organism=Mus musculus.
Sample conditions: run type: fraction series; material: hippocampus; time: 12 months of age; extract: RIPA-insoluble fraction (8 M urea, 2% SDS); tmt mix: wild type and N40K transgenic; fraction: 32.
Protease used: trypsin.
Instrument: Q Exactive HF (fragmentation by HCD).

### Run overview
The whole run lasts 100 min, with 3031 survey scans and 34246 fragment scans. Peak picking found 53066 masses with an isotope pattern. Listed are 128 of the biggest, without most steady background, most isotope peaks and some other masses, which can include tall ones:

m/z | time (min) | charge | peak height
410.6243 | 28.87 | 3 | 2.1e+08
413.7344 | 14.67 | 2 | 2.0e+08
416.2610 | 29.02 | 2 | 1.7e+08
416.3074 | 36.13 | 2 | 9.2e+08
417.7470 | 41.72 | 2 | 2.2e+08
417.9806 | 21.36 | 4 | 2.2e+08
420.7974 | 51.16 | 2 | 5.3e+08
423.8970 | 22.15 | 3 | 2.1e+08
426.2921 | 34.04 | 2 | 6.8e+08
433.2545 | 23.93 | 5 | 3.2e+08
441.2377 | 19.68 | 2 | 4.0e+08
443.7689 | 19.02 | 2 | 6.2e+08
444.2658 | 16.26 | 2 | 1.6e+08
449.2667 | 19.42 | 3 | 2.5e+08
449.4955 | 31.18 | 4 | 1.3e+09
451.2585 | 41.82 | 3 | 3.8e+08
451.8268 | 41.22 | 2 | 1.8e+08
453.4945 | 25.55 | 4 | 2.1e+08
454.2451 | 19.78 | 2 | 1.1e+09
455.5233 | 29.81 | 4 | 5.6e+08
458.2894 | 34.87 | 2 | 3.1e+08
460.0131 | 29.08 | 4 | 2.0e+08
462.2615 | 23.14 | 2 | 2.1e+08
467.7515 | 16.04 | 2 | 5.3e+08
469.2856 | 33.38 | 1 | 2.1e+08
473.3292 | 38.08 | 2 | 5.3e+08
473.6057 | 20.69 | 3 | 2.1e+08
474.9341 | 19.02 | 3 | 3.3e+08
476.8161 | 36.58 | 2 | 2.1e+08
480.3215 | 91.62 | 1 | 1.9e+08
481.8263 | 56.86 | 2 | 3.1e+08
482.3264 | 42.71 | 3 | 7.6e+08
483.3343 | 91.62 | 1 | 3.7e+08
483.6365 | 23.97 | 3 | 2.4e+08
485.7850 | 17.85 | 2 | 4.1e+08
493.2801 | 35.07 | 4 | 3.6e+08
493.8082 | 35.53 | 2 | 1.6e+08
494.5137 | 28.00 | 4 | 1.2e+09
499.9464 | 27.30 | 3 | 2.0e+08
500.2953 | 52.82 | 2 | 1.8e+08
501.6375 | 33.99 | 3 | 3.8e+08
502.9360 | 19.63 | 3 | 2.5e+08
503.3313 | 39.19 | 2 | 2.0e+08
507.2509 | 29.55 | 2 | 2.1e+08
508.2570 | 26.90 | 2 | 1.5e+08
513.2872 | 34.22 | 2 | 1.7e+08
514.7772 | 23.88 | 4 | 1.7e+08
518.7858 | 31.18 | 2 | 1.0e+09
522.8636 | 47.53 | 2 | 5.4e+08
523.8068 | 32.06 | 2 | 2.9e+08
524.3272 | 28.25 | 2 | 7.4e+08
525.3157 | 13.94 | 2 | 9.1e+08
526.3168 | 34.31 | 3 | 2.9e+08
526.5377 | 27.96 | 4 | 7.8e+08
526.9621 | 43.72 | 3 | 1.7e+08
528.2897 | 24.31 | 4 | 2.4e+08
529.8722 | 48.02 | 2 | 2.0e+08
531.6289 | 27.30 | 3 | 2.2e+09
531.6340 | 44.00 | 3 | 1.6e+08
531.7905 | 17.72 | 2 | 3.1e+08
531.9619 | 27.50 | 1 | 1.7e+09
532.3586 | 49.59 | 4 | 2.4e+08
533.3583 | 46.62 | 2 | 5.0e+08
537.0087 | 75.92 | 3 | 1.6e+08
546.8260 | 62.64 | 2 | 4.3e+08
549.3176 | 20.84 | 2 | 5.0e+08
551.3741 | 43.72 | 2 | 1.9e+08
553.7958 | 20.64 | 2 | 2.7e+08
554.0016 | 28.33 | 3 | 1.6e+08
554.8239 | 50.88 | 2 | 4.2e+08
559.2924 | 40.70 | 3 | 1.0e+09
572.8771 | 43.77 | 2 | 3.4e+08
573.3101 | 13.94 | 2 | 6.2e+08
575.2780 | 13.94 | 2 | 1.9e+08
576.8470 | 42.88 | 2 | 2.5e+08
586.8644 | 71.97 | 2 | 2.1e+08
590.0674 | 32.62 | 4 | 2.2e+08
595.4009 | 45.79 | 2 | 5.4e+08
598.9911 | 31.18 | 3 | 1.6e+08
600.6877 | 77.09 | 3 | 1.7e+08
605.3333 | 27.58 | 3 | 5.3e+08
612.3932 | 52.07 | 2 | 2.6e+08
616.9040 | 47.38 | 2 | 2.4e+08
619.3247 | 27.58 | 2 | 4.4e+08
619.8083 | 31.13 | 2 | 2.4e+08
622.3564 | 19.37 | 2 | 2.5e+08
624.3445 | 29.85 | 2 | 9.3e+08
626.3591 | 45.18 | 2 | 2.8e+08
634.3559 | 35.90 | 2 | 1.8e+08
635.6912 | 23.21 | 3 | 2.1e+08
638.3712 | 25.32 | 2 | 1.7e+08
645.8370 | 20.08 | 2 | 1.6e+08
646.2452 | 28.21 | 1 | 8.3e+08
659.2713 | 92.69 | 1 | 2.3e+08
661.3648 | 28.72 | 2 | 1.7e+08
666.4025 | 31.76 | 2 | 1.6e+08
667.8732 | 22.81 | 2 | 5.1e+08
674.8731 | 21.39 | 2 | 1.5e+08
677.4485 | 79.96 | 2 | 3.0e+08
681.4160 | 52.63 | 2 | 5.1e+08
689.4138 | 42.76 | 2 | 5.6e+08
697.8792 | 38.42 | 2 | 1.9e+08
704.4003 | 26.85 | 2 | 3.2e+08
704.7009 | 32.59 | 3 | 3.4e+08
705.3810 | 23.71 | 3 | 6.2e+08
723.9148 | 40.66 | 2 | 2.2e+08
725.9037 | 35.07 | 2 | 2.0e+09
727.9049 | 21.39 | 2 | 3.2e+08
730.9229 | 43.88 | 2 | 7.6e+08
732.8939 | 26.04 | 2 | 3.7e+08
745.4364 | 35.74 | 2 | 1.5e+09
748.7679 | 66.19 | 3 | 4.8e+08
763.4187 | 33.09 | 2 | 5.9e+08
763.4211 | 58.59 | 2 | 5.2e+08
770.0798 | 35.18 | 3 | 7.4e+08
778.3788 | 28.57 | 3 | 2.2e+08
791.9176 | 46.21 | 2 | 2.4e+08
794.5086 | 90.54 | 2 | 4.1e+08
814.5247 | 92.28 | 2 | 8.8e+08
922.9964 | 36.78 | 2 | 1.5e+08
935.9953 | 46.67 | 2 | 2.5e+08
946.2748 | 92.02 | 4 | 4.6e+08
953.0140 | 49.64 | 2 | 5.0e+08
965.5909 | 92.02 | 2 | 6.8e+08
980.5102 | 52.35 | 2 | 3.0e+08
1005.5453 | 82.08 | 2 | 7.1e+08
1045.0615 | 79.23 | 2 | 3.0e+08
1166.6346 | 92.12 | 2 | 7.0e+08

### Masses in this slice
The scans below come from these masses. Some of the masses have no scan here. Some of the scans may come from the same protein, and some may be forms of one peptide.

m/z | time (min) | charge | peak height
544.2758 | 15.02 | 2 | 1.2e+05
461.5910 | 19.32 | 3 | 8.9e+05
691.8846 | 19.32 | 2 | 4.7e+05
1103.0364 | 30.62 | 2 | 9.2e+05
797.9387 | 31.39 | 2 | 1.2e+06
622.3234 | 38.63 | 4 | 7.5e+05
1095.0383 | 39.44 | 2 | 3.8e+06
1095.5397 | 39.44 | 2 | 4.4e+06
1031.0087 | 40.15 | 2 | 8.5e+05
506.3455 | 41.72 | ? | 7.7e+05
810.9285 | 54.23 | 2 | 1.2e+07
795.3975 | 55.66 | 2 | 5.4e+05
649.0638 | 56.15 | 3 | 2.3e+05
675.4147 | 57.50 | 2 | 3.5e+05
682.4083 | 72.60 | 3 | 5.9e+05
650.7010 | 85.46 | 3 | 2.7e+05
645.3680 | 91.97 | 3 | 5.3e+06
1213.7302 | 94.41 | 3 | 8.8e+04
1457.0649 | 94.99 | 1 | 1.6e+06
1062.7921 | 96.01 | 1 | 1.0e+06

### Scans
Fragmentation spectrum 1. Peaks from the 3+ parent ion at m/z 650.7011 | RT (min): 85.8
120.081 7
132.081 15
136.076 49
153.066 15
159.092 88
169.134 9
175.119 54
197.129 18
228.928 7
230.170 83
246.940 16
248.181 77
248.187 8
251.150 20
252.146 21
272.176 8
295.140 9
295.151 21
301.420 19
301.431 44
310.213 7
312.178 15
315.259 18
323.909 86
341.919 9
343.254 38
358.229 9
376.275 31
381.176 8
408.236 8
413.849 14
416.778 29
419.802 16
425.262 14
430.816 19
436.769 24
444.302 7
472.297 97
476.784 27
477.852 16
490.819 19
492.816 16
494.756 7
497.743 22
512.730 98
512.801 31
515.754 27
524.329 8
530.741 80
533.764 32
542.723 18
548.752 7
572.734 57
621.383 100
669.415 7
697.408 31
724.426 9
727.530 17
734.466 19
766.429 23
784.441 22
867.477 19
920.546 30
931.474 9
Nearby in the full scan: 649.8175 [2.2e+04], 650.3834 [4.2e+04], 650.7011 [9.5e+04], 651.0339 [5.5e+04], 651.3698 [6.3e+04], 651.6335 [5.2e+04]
Possible identities:
#1 [TMT6plex]-LEPQSM[Oxidation]VWLPVLHR, 0.99
Protein: Dystrophin (Dmd, P11531)
Annotated peaks:
| m/z | ion |
|---|---|
| 175.12 | y1 +R |
| 312.18 | y2 +H |
| 425.26 | y3 +L |
| 524.33 | y4 +V |
| 621.38 | y5 +P |
| 734.47 | y6 +L |
| 920.55 | y7 +W |
| 343.25 | b1 +[TMT6plex]-L |
| 472.30 | b2 +E |
| 697.41 | b4 +PQ |
| 784.44 | b5 +S |
| 931.47 | b6 +M[Oxidation] |
| 295.15 | y2-NH3 |
| 408.24 | y3-NH3 |
| 766.43 | b5-H2O |
| 867.48 | b6-CH4SO |
| 315.26 | a1 |
| 444.30 | a2 |
| 669.42 | a4 |
| 310.21 | internal LPV |
| 159.09 | W immonium |
| 230.17 | whole tag |

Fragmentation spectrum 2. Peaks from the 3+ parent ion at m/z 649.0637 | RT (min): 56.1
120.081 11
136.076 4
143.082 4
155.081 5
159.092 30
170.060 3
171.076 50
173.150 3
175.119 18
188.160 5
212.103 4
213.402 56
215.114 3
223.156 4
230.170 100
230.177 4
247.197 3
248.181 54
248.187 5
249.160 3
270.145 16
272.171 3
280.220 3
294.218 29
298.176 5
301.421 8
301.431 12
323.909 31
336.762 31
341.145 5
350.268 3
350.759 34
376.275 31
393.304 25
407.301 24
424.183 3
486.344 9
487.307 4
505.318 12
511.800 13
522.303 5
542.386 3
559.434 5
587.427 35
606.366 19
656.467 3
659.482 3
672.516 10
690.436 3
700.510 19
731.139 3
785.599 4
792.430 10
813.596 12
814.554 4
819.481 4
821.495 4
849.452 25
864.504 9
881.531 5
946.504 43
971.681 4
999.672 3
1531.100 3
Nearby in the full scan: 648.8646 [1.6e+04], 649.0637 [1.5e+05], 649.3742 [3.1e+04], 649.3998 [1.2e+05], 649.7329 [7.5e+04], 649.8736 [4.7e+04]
Possible identities:
#1 [TMT6plex]-K[TMT6plex]IIWPGGETEK[TMT6plex], 0.99
Protein: Glutamate receptor ionotropic, NMDA 1 (Grin1, P35438)
Annotated peaks:
| m/z | ion |
|---|---|
| 376.28 | y1 +K[TMT6plex] |
| 505.32 | y2 +E |
| 606.37 | y3 +T |
| 792.43 | y5 +GE |
| 849.45 | y6 +G |
| 946.50 | y7 +P |
| 587.43 | b1 +[TMT6plex]-K[TMT6plex] |
| 294.22 | b1++ |
| 700.51 | b2 +I |
| 350.76 | b2++ |
| 813.60 | b3 +I |
| 407.30 | b3++ |
| 999.67 | b4 +W |
| 487.31 | y2-H2O |
| 559.43 | a1 |
| 672.52 | a2 |
| 785.60 | a3 |
| 971.68 | a4 |
| 212.10 | internal PGG |
| 341.15 | internal PGGE |
| 159.09 | W immonium |
| 230.17 | whole tag |

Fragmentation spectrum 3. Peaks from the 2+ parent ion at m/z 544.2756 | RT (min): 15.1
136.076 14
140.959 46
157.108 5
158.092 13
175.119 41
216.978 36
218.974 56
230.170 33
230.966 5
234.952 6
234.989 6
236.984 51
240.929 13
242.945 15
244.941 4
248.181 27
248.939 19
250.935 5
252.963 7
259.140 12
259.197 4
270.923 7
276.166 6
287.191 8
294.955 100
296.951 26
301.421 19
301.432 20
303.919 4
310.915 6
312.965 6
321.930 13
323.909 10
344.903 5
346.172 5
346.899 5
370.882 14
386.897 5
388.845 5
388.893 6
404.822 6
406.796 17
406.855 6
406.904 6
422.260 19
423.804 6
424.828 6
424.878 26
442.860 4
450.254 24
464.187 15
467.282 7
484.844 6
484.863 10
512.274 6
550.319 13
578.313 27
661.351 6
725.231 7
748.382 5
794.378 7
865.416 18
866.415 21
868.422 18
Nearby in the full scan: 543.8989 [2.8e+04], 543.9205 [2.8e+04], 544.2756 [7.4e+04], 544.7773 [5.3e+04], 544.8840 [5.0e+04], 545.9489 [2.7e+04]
Possible identities:
#1 [TMT6plex]-GYQM[Oxidation]STR, 0.95
Protein: Glutamate receptor ionotropic, NMDA 1 (Grin1, P35438)
Annotated peaks:
| m/z | ion |
|---|---|
| 175.12 | y1 +R |
| 276.17 | y2 +T |
| 287.19 | b1 +[TMT6plex]-G |
| 450.25 | b2 +Y |
| 578.31 | b3 +Q |
| 157.11 | y1-H2O |
| 158.09 | y1-NH3 |
| 259.14 | y2-NH3 |
| 346.17 | y3-NH3 |
| 661.35 | b4-CH4SO |
| 748.38 | b5-CH4SO |
| 259.20 | a1 |
| 422.26 | a2 |
| 550.32 | a3 |
| 512.27 | precursor-CH4SO++ |
| 136.08 | Y immonium |
| 230.17 | whole tag |

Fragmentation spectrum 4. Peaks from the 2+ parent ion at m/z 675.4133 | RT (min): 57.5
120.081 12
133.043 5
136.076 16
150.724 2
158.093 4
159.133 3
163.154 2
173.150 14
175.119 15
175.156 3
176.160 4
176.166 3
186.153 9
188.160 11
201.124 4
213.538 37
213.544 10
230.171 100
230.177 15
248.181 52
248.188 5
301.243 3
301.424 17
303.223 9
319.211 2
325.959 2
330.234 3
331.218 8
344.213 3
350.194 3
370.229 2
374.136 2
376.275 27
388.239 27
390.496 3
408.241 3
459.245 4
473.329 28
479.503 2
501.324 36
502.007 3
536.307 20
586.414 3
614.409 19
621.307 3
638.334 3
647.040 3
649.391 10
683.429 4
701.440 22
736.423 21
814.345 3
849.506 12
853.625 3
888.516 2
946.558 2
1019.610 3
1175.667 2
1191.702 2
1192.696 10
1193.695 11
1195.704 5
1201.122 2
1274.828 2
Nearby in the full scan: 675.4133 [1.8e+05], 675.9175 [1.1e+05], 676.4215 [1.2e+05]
Possible identities:
#1 [TMT6plex]-TGIISLC[Carbamidomethyl]K[TMT6plex], 0.99
Protein: Dystrophin (Dmd, P11531)
Annotated peaks:
| m/z | ion |
|---|---|
| 376.28 | y1 +K[TMT6plex] |
| 536.31 | y2 +C[Carbamidomethyl] |
| 649.39 | y3 +L |
| 736.42 | y4 +S |
| 849.51 | y5 +I |
| 1019.61 | y7 +GI |
| 331.22 | b1 +[TMT6plex]-T |
| 388.24 | b2 +G |
| 501.32 | b3 +I |
| 614.41 | b4 +I |
| 701.44 | b5 +S |
| 370.23 | b2-H2O |
| 683.43 | b5-H2O |
| 303.22 | a1 |
| 473.33 | a3 |
| 586.41 | a4 |
| 133.04 | C(cam) immonium |
| 230.17 | whole tag |

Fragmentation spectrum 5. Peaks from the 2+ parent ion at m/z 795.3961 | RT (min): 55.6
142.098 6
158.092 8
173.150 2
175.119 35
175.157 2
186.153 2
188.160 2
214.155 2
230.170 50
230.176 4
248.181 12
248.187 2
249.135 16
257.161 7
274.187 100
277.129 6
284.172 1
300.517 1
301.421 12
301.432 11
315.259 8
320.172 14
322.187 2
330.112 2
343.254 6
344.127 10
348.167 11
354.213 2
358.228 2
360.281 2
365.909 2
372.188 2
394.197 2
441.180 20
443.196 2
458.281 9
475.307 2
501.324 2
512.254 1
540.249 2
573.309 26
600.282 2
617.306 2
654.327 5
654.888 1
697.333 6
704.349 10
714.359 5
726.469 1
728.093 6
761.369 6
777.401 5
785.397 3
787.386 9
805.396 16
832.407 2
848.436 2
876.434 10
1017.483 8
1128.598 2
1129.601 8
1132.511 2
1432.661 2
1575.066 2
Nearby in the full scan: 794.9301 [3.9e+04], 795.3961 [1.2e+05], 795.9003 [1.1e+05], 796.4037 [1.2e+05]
Possible identities:
#1 [TMT6plex]-IDDMTAPPMDVR, 0.99
Protein: Replication protein A 32 kDa subunit (Rpa2, Q62193)
Annotated peaks:
| m/z | ion |
|---|---|
| 175.12 | y1 +R |
| 274.19 | y2 +V |
| 617.31 | y5 +PMD |
| 714.36 | y6 +P |
| 785.40 | y7 +A |
| 1017.48 | y9 +MT |
| 1132.51 | y10 +D |
| 343.25 | b1 +[TMT6plex]-I |
| 458.28 | b2 +D |
| 573.31 | b3 +D |
| 704.35 | b4 +M |
| 805.40 | b5 +T |
| 876.43 | b6 +A |
| 158.09 | y1-NH3 |
| 257.16 | y2-NH3 |
| 372.19 | y3-NH3 |
| 600.28 | y5-NH3 |
| 697.33 | y6-NH3 |
| 787.39 | b5-H2O |
| 315.26 | a1 |
| 777.40 | a5 |
| 848.44 | a6 |
| 344.13 | internal PMD |
| 441.18 | internal PPMD |
| 443.20 | internal PMDV |
| 540.25 | internal PPMDV |
| 230.17 | whole tag |

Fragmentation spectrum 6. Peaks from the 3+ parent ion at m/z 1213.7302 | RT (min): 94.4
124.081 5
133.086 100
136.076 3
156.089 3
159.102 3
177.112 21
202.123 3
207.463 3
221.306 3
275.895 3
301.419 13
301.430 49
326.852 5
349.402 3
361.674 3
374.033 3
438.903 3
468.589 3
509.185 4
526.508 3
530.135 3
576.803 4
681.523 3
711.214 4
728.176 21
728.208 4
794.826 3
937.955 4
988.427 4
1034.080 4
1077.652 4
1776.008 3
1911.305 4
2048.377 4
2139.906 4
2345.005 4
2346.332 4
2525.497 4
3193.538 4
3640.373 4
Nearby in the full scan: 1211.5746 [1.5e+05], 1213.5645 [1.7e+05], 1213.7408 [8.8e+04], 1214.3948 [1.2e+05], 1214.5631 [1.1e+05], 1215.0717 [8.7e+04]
Possible identities: no reliable match

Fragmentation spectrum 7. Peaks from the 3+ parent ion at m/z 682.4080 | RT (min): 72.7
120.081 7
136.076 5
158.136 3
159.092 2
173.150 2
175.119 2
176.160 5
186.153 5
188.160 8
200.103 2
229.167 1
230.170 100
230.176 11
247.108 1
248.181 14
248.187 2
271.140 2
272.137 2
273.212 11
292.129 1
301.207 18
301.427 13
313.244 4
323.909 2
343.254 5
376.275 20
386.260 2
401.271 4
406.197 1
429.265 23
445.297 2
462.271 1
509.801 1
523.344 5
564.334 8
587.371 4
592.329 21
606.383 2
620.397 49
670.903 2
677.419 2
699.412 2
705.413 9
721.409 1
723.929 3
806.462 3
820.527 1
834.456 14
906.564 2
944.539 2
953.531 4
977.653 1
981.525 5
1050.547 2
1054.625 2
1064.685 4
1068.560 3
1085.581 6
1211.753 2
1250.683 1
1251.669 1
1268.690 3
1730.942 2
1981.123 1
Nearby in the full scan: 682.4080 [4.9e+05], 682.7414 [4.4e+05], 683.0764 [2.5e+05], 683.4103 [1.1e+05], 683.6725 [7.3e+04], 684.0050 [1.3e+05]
Possible identities:
#1 [TMT6plex]-AQYIEFSK[TMT6plex]PFK[TMT6plex], 0.99
Protein: Glutamate receptor ionotropic, NMDA 1 (Grin1, P35438)
Annotated peaks:
| m/z | ion |
|---|---|
| 376.28 | y1 +K[TMT6plex] |
| 523.34 | y2 +F |
| 620.40 | y3 +P |
| 977.65 | y4 +K[TMT6plex] |
| 1064.69 | y5 +S |
| 1211.75 | y6 +F |
| 606.38 | y6++ |
| 670.90 | y7++ +E |
| 301.21 | b1 +[TMT6plex]-A |
| 429.27 | b2 +Q |
| 592.33 | b3 +Y |
| 705.41 | b4 +I |
| 834.46 | b5 +E |
| 981.53 | b6 +F |
| 1068.56 | b7 +S |
| 1050.55 | b7-H2O |
| 273.21 | a1 |
| 401.27 | a2 |
| 564.33 | a3 |
| 677.42 | a4 |
| 806.46 | a5 |
| 953.53 | a6 |
| 292.13 | internal QY |
| 406.20 | internal YIE |
| 445.30 | internal SK[TMT6plex] |
| 721.41 | internal EFSK[TMT6plex] |
| 120.08 | F immonium |
| 136.08 | Y immonium |
| 230.17 | whole tag |

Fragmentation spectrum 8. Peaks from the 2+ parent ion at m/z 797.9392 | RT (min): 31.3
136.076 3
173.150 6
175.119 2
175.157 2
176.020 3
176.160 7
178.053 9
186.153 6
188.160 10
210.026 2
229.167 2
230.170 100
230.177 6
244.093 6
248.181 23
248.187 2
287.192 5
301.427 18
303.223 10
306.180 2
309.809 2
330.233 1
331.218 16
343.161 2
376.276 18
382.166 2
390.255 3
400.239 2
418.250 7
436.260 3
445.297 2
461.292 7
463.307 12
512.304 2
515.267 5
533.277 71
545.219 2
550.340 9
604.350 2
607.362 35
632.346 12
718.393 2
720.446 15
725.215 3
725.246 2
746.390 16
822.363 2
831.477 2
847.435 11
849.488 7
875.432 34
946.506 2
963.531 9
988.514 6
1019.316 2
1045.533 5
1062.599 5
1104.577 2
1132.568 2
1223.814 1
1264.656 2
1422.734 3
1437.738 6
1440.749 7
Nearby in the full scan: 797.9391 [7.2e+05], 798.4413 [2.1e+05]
Possible identities:
#1 [TMT6plex]-TSDVNEIGSSK[TMT6plex], 0.99
Protein: Aftiphilin (Aftph, Q80WT5)
Annotated peaks:
| m/z | ion |
|---|---|
| 376.28 | y1 +K[TMT6plex] |
| 463.31 | y2 +S |
| 550.34 | y3 +S |
| 607.36 | y4 +G |
| 720.45 | y5 +I |
| 849.49 | y6 +E |
| 963.53 | y7 +N |
| 1062.60 | y8 +V |
| 1264.66 | y10 +SD |
| 331.22 | b1 +[TMT6plex]-T |
| 418.25 | b2 +S |
| 533.28 | b3 +D |
| 632.35 | b4 +V |
| 746.39 | b5 +N |
| 875.43 | b6 +E |
| 988.51 | b7 +I |
| 1045.53 | b8 +G |
| 1132.57 | b9 +S |
| 445.30 | y2-H2O |
| 831.48 | y6-H2O |
| 946.51 | y7-NH3 |
| 400.24 | b2-H2O |
| 515.27 | b3-H2O |
| 303.22 | a1 |
| 390.26 | a2 |
| 604.35 | a4 |
| 718.39 | a5 |
| 847.44 | a6 |
| 1104.58 | a9 |
| 244.09 | internal NE |
| 343.16 | internal VNE |
| 230.17 | whole tag |

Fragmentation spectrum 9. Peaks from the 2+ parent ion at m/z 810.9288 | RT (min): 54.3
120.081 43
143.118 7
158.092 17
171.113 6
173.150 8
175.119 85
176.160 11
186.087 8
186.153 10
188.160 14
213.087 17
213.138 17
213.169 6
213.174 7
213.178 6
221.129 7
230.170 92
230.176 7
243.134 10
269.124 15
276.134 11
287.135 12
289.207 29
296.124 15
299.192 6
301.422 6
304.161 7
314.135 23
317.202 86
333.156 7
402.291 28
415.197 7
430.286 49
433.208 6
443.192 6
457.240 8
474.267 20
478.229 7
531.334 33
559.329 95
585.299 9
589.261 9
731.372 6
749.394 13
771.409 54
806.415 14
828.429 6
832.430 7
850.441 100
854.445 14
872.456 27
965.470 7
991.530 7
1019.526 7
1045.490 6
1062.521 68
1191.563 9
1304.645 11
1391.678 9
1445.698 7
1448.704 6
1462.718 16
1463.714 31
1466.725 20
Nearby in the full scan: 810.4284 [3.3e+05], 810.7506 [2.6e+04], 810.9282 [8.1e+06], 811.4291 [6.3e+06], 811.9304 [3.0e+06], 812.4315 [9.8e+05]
Possible identities:
#1 [TMT6plex]-SLEPDTFQGLER, 0.99
Protein: Reticulon-4 receptor-like 2 (Rtn4rl2, Q7M6Z0)
Annotated peaks:
| m/z | ion |
|---|---|
| 175.12 | y1 +R |
| 304.16 | y2 +E |
| 474.27 | y4 +GL |
| 749.39 | y6 +FQ |
| 850.44 | y7 +T |
| 965.47 | y8 +D |
| 1062.52 | y9 +P |
| 1191.56 | y10 +E |
| 1304.65 | y11 +L |
| 317.20 | b1 +[TMT6plex]-S |
| 430.29 | b2 +L |
| 559.33 | b3 +E |
| 771.41 | b5 +PD |
| 872.46 | b6 +T |
| 1019.53 | b7 +F |
| 158.09 | y1-NH3 |
| 287.14 | y2-NH3 |
| 457.24 | y4-NH3 |
| 585.30 | y5-NH3 |
| 832.43 | y7-H2O |
| 1045.49 | y9-NH3 |
| 854.45 | b6-H2O |
| 289.21 | a1 |
| 402.29 | a2 |
| 531.33 | a3 |
| 991.53 | a7 |
| 143.12 | internal GL-CO |
| 171.11 | internal GL |
| 186.09 | internal QG |
| 213.09 | internal PD |
| 243.13 | internal LE |
| 276.13 | internal FQ |
| 296.12 | internal PDT-H2O |
| 314.14 | internal PDT |
| 333.16 | internal FQG |
| 589.26 | internal PDTFQ |
| 120.08 | F immonium |
| 230.17 | whole tag |

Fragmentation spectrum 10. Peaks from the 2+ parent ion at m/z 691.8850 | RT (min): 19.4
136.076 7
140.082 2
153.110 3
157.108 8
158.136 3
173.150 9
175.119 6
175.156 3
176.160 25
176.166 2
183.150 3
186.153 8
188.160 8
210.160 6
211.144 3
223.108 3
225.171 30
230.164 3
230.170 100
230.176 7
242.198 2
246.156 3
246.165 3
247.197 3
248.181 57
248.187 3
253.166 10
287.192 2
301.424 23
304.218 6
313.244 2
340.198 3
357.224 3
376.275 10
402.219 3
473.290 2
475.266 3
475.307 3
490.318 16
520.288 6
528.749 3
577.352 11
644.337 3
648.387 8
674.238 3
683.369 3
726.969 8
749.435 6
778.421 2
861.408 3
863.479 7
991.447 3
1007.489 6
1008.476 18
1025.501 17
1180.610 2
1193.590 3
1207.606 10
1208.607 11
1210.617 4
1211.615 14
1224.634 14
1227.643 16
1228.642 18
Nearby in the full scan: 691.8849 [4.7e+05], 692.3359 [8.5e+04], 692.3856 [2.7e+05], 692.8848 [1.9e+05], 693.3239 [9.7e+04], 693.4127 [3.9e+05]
Possible identities:
#1 RLSYNTASNK[TMT6plex], 0.99
Protein: Large ribosomal subunit protein eL34 (Rpl34, Q9D1R9)
Annotated peaks:
| m/z | ion |
|---|---|
| 376.28 | y1 +K[TMT6plex] |
| 490.32 | y2 +N |
| 577.35 | y3 +S |
| 648.39 | y4 +A |
| 749.44 | y5 +T |
| 863.48 | y6 +N |
| 357.22 | b3 +RLS |
| 520.29 | b4 +Y |
| 1007.49 | b9 |
| 473.29 | y2-NH3 |
| 253.17 | b2-NH3 |
| 340.20 | b3-NH3 |
| 242.20 | a2 |
| 683.37 | precursor-NH3++ |
| 136.08 | Y immonium |
| 230.17 | whole tag |

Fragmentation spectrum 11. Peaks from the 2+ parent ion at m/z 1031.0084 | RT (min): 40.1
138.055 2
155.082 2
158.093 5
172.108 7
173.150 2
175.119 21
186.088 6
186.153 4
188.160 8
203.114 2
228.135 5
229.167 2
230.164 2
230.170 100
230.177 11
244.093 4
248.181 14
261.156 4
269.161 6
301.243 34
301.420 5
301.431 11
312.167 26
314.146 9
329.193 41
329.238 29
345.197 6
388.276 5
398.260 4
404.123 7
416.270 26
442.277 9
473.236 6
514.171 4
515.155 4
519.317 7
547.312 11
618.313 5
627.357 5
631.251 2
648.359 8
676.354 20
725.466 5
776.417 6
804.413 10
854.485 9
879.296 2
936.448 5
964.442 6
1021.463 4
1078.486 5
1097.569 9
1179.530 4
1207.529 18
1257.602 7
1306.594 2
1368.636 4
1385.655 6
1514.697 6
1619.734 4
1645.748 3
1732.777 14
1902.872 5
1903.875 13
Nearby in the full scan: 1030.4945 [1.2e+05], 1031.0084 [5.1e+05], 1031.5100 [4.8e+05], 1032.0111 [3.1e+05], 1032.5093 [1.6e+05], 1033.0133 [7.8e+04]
Possible identities:
#1 [TMT6plex]-VSMEQC[Carbamidomethyl]GGEVQGQIPGR, 0.99
Protein: DLG associated protein 4 (Dlgap4, I1E4X0)
Annotated peaks:
| m/z | ion |
|---|---|
| 175.12 | y1 +R |
| 329.19 | y3 +PG |
| 442.28 | y4 +I |
| 627.36 | y6 +GQ |
| 854.49 | y8 +VQ |
| 1097.57 | y11 +GGE |
| 1257.60 | y12 +C[Carbamidomethyl] |
| 1385.66 | y13 +Q |
| 1514.70 | y14 +E |
| 1645.75 | y15 +M |
| 1732.78 | y16 +S |
| 329.24 | b1 +[TMT6plex]-V |
| 416.27 | b2 +S |
| 547.31 | b3 +M |
| 676.35 | b4 +E |
| 804.41 | b5 +Q |
| 964.44 | b6 +C[Carbamidomethyl] |
| 1021.46 | b7 +G |
| 1078.49 | b8 +G |
| 1207.53 | b9 +E |
| 1306.59 | b10 +V |
| 1619.73 | b13 +QGQ |
| 158.09 | y1-NH3 |
| 312.17 | y3-NH3 |
| 1368.64 | y13-NH3 |
| 398.26 | b2-H2O |
| 301.24 | a1 |
| 388.28 | a2 |
| 519.32 | a3 |
| 648.36 | a4 |
| 776.42 | a5 |
| 936.45 | a6 |
| 1179.53 | a9 |
| 155.08 | internal PG |
| 186.09 | internal QG |
| 228.14 | internal VQ |
| 244.09 | internal GGE |
| 314.15 | internal QGQ |
| 404.12 | internal C[Carbamidomethyl]GGE |
| 230.17 | whole tag |

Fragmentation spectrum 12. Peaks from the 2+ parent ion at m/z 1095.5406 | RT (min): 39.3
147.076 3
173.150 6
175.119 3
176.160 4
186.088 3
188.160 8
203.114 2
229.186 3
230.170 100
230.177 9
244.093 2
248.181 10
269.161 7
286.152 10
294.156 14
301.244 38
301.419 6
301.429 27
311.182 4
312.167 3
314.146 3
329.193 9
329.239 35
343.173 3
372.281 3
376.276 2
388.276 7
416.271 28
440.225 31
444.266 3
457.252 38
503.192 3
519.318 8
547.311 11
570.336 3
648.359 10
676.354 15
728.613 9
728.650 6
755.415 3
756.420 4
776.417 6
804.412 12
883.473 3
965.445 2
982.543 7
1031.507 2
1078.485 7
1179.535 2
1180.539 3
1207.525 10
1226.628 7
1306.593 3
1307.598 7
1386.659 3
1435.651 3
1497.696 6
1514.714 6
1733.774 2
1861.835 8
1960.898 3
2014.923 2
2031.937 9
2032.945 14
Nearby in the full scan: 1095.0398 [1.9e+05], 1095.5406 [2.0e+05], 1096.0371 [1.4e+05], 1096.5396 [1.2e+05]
Possible identities:
#1 [TMT6plex]-VSMEQC[Carbamidomethyl]GGEVQGQIPGRQ isolated at M+1, 0.80
#2 [TMT6plex]-VSMEQC[Carbamidomethyl]GGEVQ[Deamidated]GQIPGRQ, 0.20
Protein: DLG associated protein 4 (Dlgap4, I1E4X0)
Annotated peaks under the best match:
| m/z | ion |
|---|---|
| 147.08 | y1 +Q |
| 457.25 | y4 +PGR |
| 570.34 | y5 +I |
| 755.42 | y7 +GQ |
| 883.47 | y8 +Q |
| 982.54 | y9 +V |
| 329.24 | b1 +[TMT6plex]-V |
| 416.27 | b2 +S |
| 547.31 | b3 +M |
| 676.35 | b4 +E |
| 804.41 | b5 +Q |
| 1078.49 | b8 +C[Carbamidomethyl]GG |
| 1207.53 | b9 +E |
| 1306.59 | b10 +V |
| 286.15 | y2-NH3 |
| 343.17 | y3-NH3 |
| 440.23 | y4-NH3 |
| 301.24 | a1 |
| 388.28 | a2 |
| 519.32 | a3 |
| 648.36 | a4 |
| 776.42 | a5 |
| 1179.54 | a9 |
| 186.09 | internal QG |
| 244.09 | internal GGE |
| 311.18 | internal PGR |
| 314.15 | internal QGQ |
| 230.17 | whole tag |
| 756.42 | y7 iso1 |
| 1180.54 | a9 iso1 |
| 1307.60 | b10 iso1 |

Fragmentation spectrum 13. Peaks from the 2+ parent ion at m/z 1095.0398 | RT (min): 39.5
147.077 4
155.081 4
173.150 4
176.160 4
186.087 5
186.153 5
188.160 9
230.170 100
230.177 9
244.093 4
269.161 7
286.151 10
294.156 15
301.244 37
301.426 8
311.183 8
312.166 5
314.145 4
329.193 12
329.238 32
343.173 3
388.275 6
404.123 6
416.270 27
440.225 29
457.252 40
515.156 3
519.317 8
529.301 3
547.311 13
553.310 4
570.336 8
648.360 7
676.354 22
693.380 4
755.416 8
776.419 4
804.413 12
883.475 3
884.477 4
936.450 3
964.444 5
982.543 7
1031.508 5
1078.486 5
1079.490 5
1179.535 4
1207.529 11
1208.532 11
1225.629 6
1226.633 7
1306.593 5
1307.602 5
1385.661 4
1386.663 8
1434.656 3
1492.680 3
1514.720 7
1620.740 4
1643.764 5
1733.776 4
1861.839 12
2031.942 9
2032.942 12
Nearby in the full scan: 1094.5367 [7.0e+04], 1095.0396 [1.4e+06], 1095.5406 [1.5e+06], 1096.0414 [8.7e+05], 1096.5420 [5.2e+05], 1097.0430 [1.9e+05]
Compared with scan 11, this peptide measures about 128.06 Da heavier. Shared peaks include scan 11's b2, b3, b4, b5, b6, b8, b9 and b10. Shifted by that mass: scan 11's y3 to 457.25 (y4 here), y4 to 570.34 (y5 here), y6 to 755.42 (y7 here), y8 to 982.54 (y9 here), y11 to 1225.63 (y12 here).
Possible identities:
#1 [TMT6plex]-VSMEQC[Carbamidomethyl]GGEVQGQIPGRQ, 0.99
Protein: DLG associated protein 4 (Dlgap4, I1E4X0)
Annotated peaks:
| m/z | ion |
|---|---|
| 147.08 | y1 +Q |
| 457.25 | y4 +PGR |
| 570.34 | y5 +I |
| 755.42 | y7 +GQ |
| 883.48 | y8 +Q |
| 982.54 | y9 +V |
| 1225.63 | y12 +GGE |
| 1385.66 | y13 +C[Carbamidomethyl] |
| 329.24 | b1 +[TMT6plex]-V |
| 416.27 | b2 +S |
| 547.31 | b3 +M |
| 676.35 | b4 +E |
| 804.41 | b5 +Q |
| 964.44 | b6 +C[Carbamidomethyl] |
| 1078.49 | b8 +GG |
| 1207.53 | b9 +E |
| 1306.59 | b10 +V |
| 1434.66 | b11 +Q |
| 286.15 | y2-NH3 |
| 343.17 | y3-NH3 |
| 440.23 | y4-NH3 |
| 553.31 | y5-NH3 |
| 529.30 | b3-H2O |
| 301.24 | a1 |
| 388.28 | a2 |
| 519.32 | a3 |
| 648.36 | a4 |
| 776.42 | a5 |
| 936.45 | a6 |
| 1179.54 | a9 |
| 155.08 | internal PG |
| 186.09 | internal QG |
| 244.09 | internal GGE |
| 311.18 | internal PGR |
| 314.15 | internal QGQ |
| 404.12 | internal C[Carbamidomethyl]GGE |
| 230.17 | whole tag |
| 1079.49 | b8 iso1 |
| 1208.53 | b9 iso1 |
| 1226.63 | y12 iso1 |
| 1307.60 | b10 iso1 |

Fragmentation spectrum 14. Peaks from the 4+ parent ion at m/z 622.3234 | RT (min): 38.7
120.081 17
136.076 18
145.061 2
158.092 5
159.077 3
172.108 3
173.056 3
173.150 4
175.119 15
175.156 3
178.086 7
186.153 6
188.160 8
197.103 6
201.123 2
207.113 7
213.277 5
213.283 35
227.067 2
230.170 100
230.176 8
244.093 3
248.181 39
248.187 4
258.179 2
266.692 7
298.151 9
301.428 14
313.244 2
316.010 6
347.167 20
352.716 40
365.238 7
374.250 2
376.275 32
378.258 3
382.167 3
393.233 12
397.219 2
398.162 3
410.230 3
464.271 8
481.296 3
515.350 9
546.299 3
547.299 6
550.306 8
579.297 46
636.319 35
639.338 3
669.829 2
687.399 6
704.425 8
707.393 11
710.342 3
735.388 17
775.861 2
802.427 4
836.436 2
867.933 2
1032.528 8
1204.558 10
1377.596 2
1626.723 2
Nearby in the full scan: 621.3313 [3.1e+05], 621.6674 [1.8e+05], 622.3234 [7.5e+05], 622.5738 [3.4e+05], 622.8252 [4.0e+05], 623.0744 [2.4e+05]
Possible identities:
#1 [TMT6plex]-YADGVTGRVEFNEDGDRK[TMT6plex], 0.99
Protein: Glutamate receptor ionotropic, NMDA 1 (Grin1, P35438)
Annotated peaks:
| m/z | ion |
|---|---|
| 376.28 | y1 +K[TMT6plex] |
| 266.69 | y2++ +R |
| 704.43 | y4 +GD |
| 352.72 | y4++ |
| 410.23 | y5++ +D |
| 669.83 | y9++ |
| 393.23 | b1 +[TMT6plex]-Y |
| 464.27 | b2 +A |
| 579.30 | b3 +D |
| 636.32 | b4 +G |
| 735.39 | b5 +V |
| 836.44 | b6 +T |
| 639.34 | b10++ |
| 515.35 | y2-NH3 |
| 258.18 | y2-NH3++ |
| 687.40 | y4-NH3 |
| 802.43 | y5-NH3 |
| 867.93 | y13-NH3++ |
| 1032.53 | b8-NH3 |
| 365.24 | a1 |
| 707.39 | a5 |
| 145.06 | internal DG-CO |
| 159.08 | internal TG |
| 173.06 | internal DG |
| 201.12 | internal VT |
| 244.09 | internal NE |
| 120.08 | F immonium |
| 136.08 | Y immonium |
| 230.17 | whole tag |

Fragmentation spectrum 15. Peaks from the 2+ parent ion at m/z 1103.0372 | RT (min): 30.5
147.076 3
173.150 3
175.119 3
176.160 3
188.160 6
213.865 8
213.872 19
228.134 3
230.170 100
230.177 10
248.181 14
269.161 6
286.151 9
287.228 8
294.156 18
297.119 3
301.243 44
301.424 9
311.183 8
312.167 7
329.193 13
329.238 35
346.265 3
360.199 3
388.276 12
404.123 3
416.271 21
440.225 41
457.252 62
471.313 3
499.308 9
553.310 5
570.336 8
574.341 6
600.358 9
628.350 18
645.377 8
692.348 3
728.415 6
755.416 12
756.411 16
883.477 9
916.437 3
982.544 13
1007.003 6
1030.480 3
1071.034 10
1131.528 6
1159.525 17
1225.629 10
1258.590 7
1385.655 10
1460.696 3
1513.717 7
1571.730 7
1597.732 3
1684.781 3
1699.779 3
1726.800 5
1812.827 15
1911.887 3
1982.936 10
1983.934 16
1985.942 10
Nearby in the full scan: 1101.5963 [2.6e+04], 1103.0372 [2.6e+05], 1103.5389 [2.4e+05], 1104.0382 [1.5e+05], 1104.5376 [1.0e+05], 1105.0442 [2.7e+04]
Relative to scan 13, the neutral mass is about 15.99 Da heavier. Recurring here: that scan's y1, y4, y5, y7, y8, y9, y12 and y13. Moved by the same mass: scan 13's b4 to 692.35.
Possible identities:
#1 [TMT6plex]-VSM[Oxidation]EQC[Carbamidomethyl]GGEVQGQIPGRQ, 0.99
Protein: DLG associated protein 4 (Dlgap4, I1E4X0)
Annotated peaks:
| m/z | ion |
|---|---|
| 147.08 | y1 +Q |
| 360.20 | y3 +GR |
| 457.25 | y4 +P |
| 570.34 | y5 +I |
| 755.42 | y7 +GQ |
| 883.48 | y8 +Q |
| 982.54 | y9 +V |
| 1225.63 | y12 +GGE |
| 1385.66 | y13 +C[Carbamidomethyl] |
| 1513.72 | y14 +Q |
| 329.24 | b1 +[TMT6plex]-V |
| 416.27 | b2 +S |
| 692.35 | b4 +M[Oxidation]E |
| 286.15 | y2-NH3 |
| 440.23 | y4-NH3 |
| 553.31 | y5-NH3 |
| 1812.83 | y17-CH4SO |
| 499.31 | b3-CH4SO |
| 628.35 | b4-CH4SO |
| 756.41 | b5-CH4SO |
| 916.44 | b6-CH4SO |
| 1030.48 | b8-CH4SO |
| 1159.53 | b9-CH4SO |
| 1258.59 | b10-CH4SO |
| 1571.73 | b13-CH4SO |
| 301.24 | a1 |
| 388.28 | a2 |
| 1071.03 | precursor-CH4SO++ |
| 228.13 | internal VQ |
| 311.18 | internal PGR |
| 404.12 | internal C[Carbamidomethyl]GGE |
| 230.17 | whole tag |

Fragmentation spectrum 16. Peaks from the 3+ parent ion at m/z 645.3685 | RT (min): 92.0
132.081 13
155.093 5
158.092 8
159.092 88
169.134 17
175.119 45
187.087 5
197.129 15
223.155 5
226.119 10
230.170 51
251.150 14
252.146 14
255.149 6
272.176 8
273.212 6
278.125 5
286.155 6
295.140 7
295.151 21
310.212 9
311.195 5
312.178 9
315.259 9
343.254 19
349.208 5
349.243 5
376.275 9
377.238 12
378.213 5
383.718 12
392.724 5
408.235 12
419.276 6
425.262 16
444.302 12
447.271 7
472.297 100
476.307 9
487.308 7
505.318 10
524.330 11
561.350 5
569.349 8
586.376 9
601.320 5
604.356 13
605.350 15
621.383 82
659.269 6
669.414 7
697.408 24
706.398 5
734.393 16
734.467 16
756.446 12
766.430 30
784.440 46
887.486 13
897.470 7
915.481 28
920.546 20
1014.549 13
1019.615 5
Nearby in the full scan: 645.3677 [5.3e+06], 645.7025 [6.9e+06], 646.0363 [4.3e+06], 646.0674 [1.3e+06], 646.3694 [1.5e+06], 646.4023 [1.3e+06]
Compared with scan 1, the neutral mass is about 16.00 Da lighter. The peaks in common include that scan's b5, y1, y2, y3, y4, y5, y6 and y7. Shifted by that mass: that scan's b6 to 915.48.
Possible identities:
#1 [TMT6plex]-LEPQSMVWLPVLHR, 0.99
Protein: Dystrophin (Dmd, P11531)
Annotated peaks:
| m/z | ion |
|---|---|
| 175.12 | y1 +R |
| 312.18 | y2 +H |
| 425.26 | y3 +L |
| 524.33 | y4 +V |
| 621.38 | y5 +P |
| 311.20 | y5++ |
| 734.47 | y6 +L |
| 920.55 | y7 +W |
| 1019.62 | y8 +V |
| 343.25 | b1 +[TMT6plex]-L |
| 472.30 | b2 +E |
| 569.35 | b3 +P |
| 697.41 | b4 +Q |
| 784.44 | b5 +S |
| 915.48 | b6 +M |
| 1014.55 | b7 +V |
| 158.09 | y1-NH3 |
| 295.15 | y2-NH3 |
| 408.24 | y3-NH3 |
| 604.36 | y5-NH3 |
| 766.43 | b5-H2O |
| 897.47 | b6-H2O |
| 315.26 | a1 |
| 444.30 | a2 |
| 669.41 | a4 |
| 756.45 | a5 |
| 887.49 | a6 |
| 169.13 | internal PV-CO |
| 197.13 | internal PV |
| 223.16 | internal LH-CO |
| 226.12 | internal PQ |
| 251.15 | internal LH |
| 286.16 | internal VW |
| 310.21 | internal LPV |
| 447.27 | internal PVLH |
| 159.09 | W immonium |
| 230.17 | whole tag |

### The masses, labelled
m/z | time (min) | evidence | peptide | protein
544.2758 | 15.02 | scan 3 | [TMT6plex]-GYQM[Oxidation]STR | Grin1
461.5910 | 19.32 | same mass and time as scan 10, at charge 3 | RLSYNTASNK[TMT6plex] | Rpl34
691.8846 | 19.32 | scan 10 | RLSYNTASNK[TMT6plex] | Rpl34
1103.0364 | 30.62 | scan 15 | [TMT6plex]-VSM[Oxidation]EQC[Carbamidomethyl]GGEVQGQIPGRQ | Dlgap4
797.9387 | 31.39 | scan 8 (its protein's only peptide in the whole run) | [TMT6plex]-TSDVNEIGSSK[TMT6plex] | Aftph (rests on one peptide)
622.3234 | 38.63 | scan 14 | [TMT6plex]-YADGVTGRVEFNEDGDRK[TMT6plex] | Grin1
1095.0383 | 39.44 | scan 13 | [TMT6plex]-VSMEQC[Carbamidomethyl]GGEVQGQIPGRQ | Dlgap4
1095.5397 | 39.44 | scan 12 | [TMT6plex]-VSMEQC[Carbamidomethyl]GGEVQGQIPGRQ isolated at M+1 (uncertain) | Dlgap4
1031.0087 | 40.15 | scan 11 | [TMT6plex]-VSMEQC[Carbamidomethyl]GGEVQGQIPGR | Dlgap4
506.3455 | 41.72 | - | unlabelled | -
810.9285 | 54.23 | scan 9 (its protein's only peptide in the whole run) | [TMT6plex]-SLEPDTFQGLER | Rtn4rl2 (rests on one peptide)
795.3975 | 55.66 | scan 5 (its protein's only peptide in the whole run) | [TMT6plex]-IDDMTAPPMDVR | Rpa2 (rests on one peptide)
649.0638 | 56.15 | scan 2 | [TMT6plex]-K[TMT6plex]IIWPGGETEK[TMT6plex] | Grin1
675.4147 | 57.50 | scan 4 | [TMT6plex]-TGIISLC[Carbamidomethyl]K[TMT6plex] | Dmd
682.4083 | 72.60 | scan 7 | [TMT6plex]-AQYIEFSK[TMT6plex]PFK[TMT6plex] | Grin1
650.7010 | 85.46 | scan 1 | [TMT6plex]-LEPQSM[Oxidation]VWLPVLHR | Dmd
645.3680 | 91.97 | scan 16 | [TMT6plex]-LEPQSMVWLPVLHR | Dmd
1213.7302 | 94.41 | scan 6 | unlabelled | -
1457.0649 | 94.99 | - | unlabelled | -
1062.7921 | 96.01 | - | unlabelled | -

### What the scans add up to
- Scans 1, 4 and 16: 2 peptides of Dystrophin (Dmd, P11531). These scans cover residues 3194-3201 and 3280-3293 of its 3678 residues.
- Scans 2, 3, 7 and 14: 4 peptides of Glutamate receptor ionotropic, NMDA 1 (Grin1, P35438). These scans cover residues 330-347, 378-388, 391-397 and 524-534 of its 938 residues.
- Scans 11, 12, 13 and 15: 2 peptides of DLG associated protein 4 (Dlgap4, I1E4X0). These scans cover residues 227-244 of its 244 residues.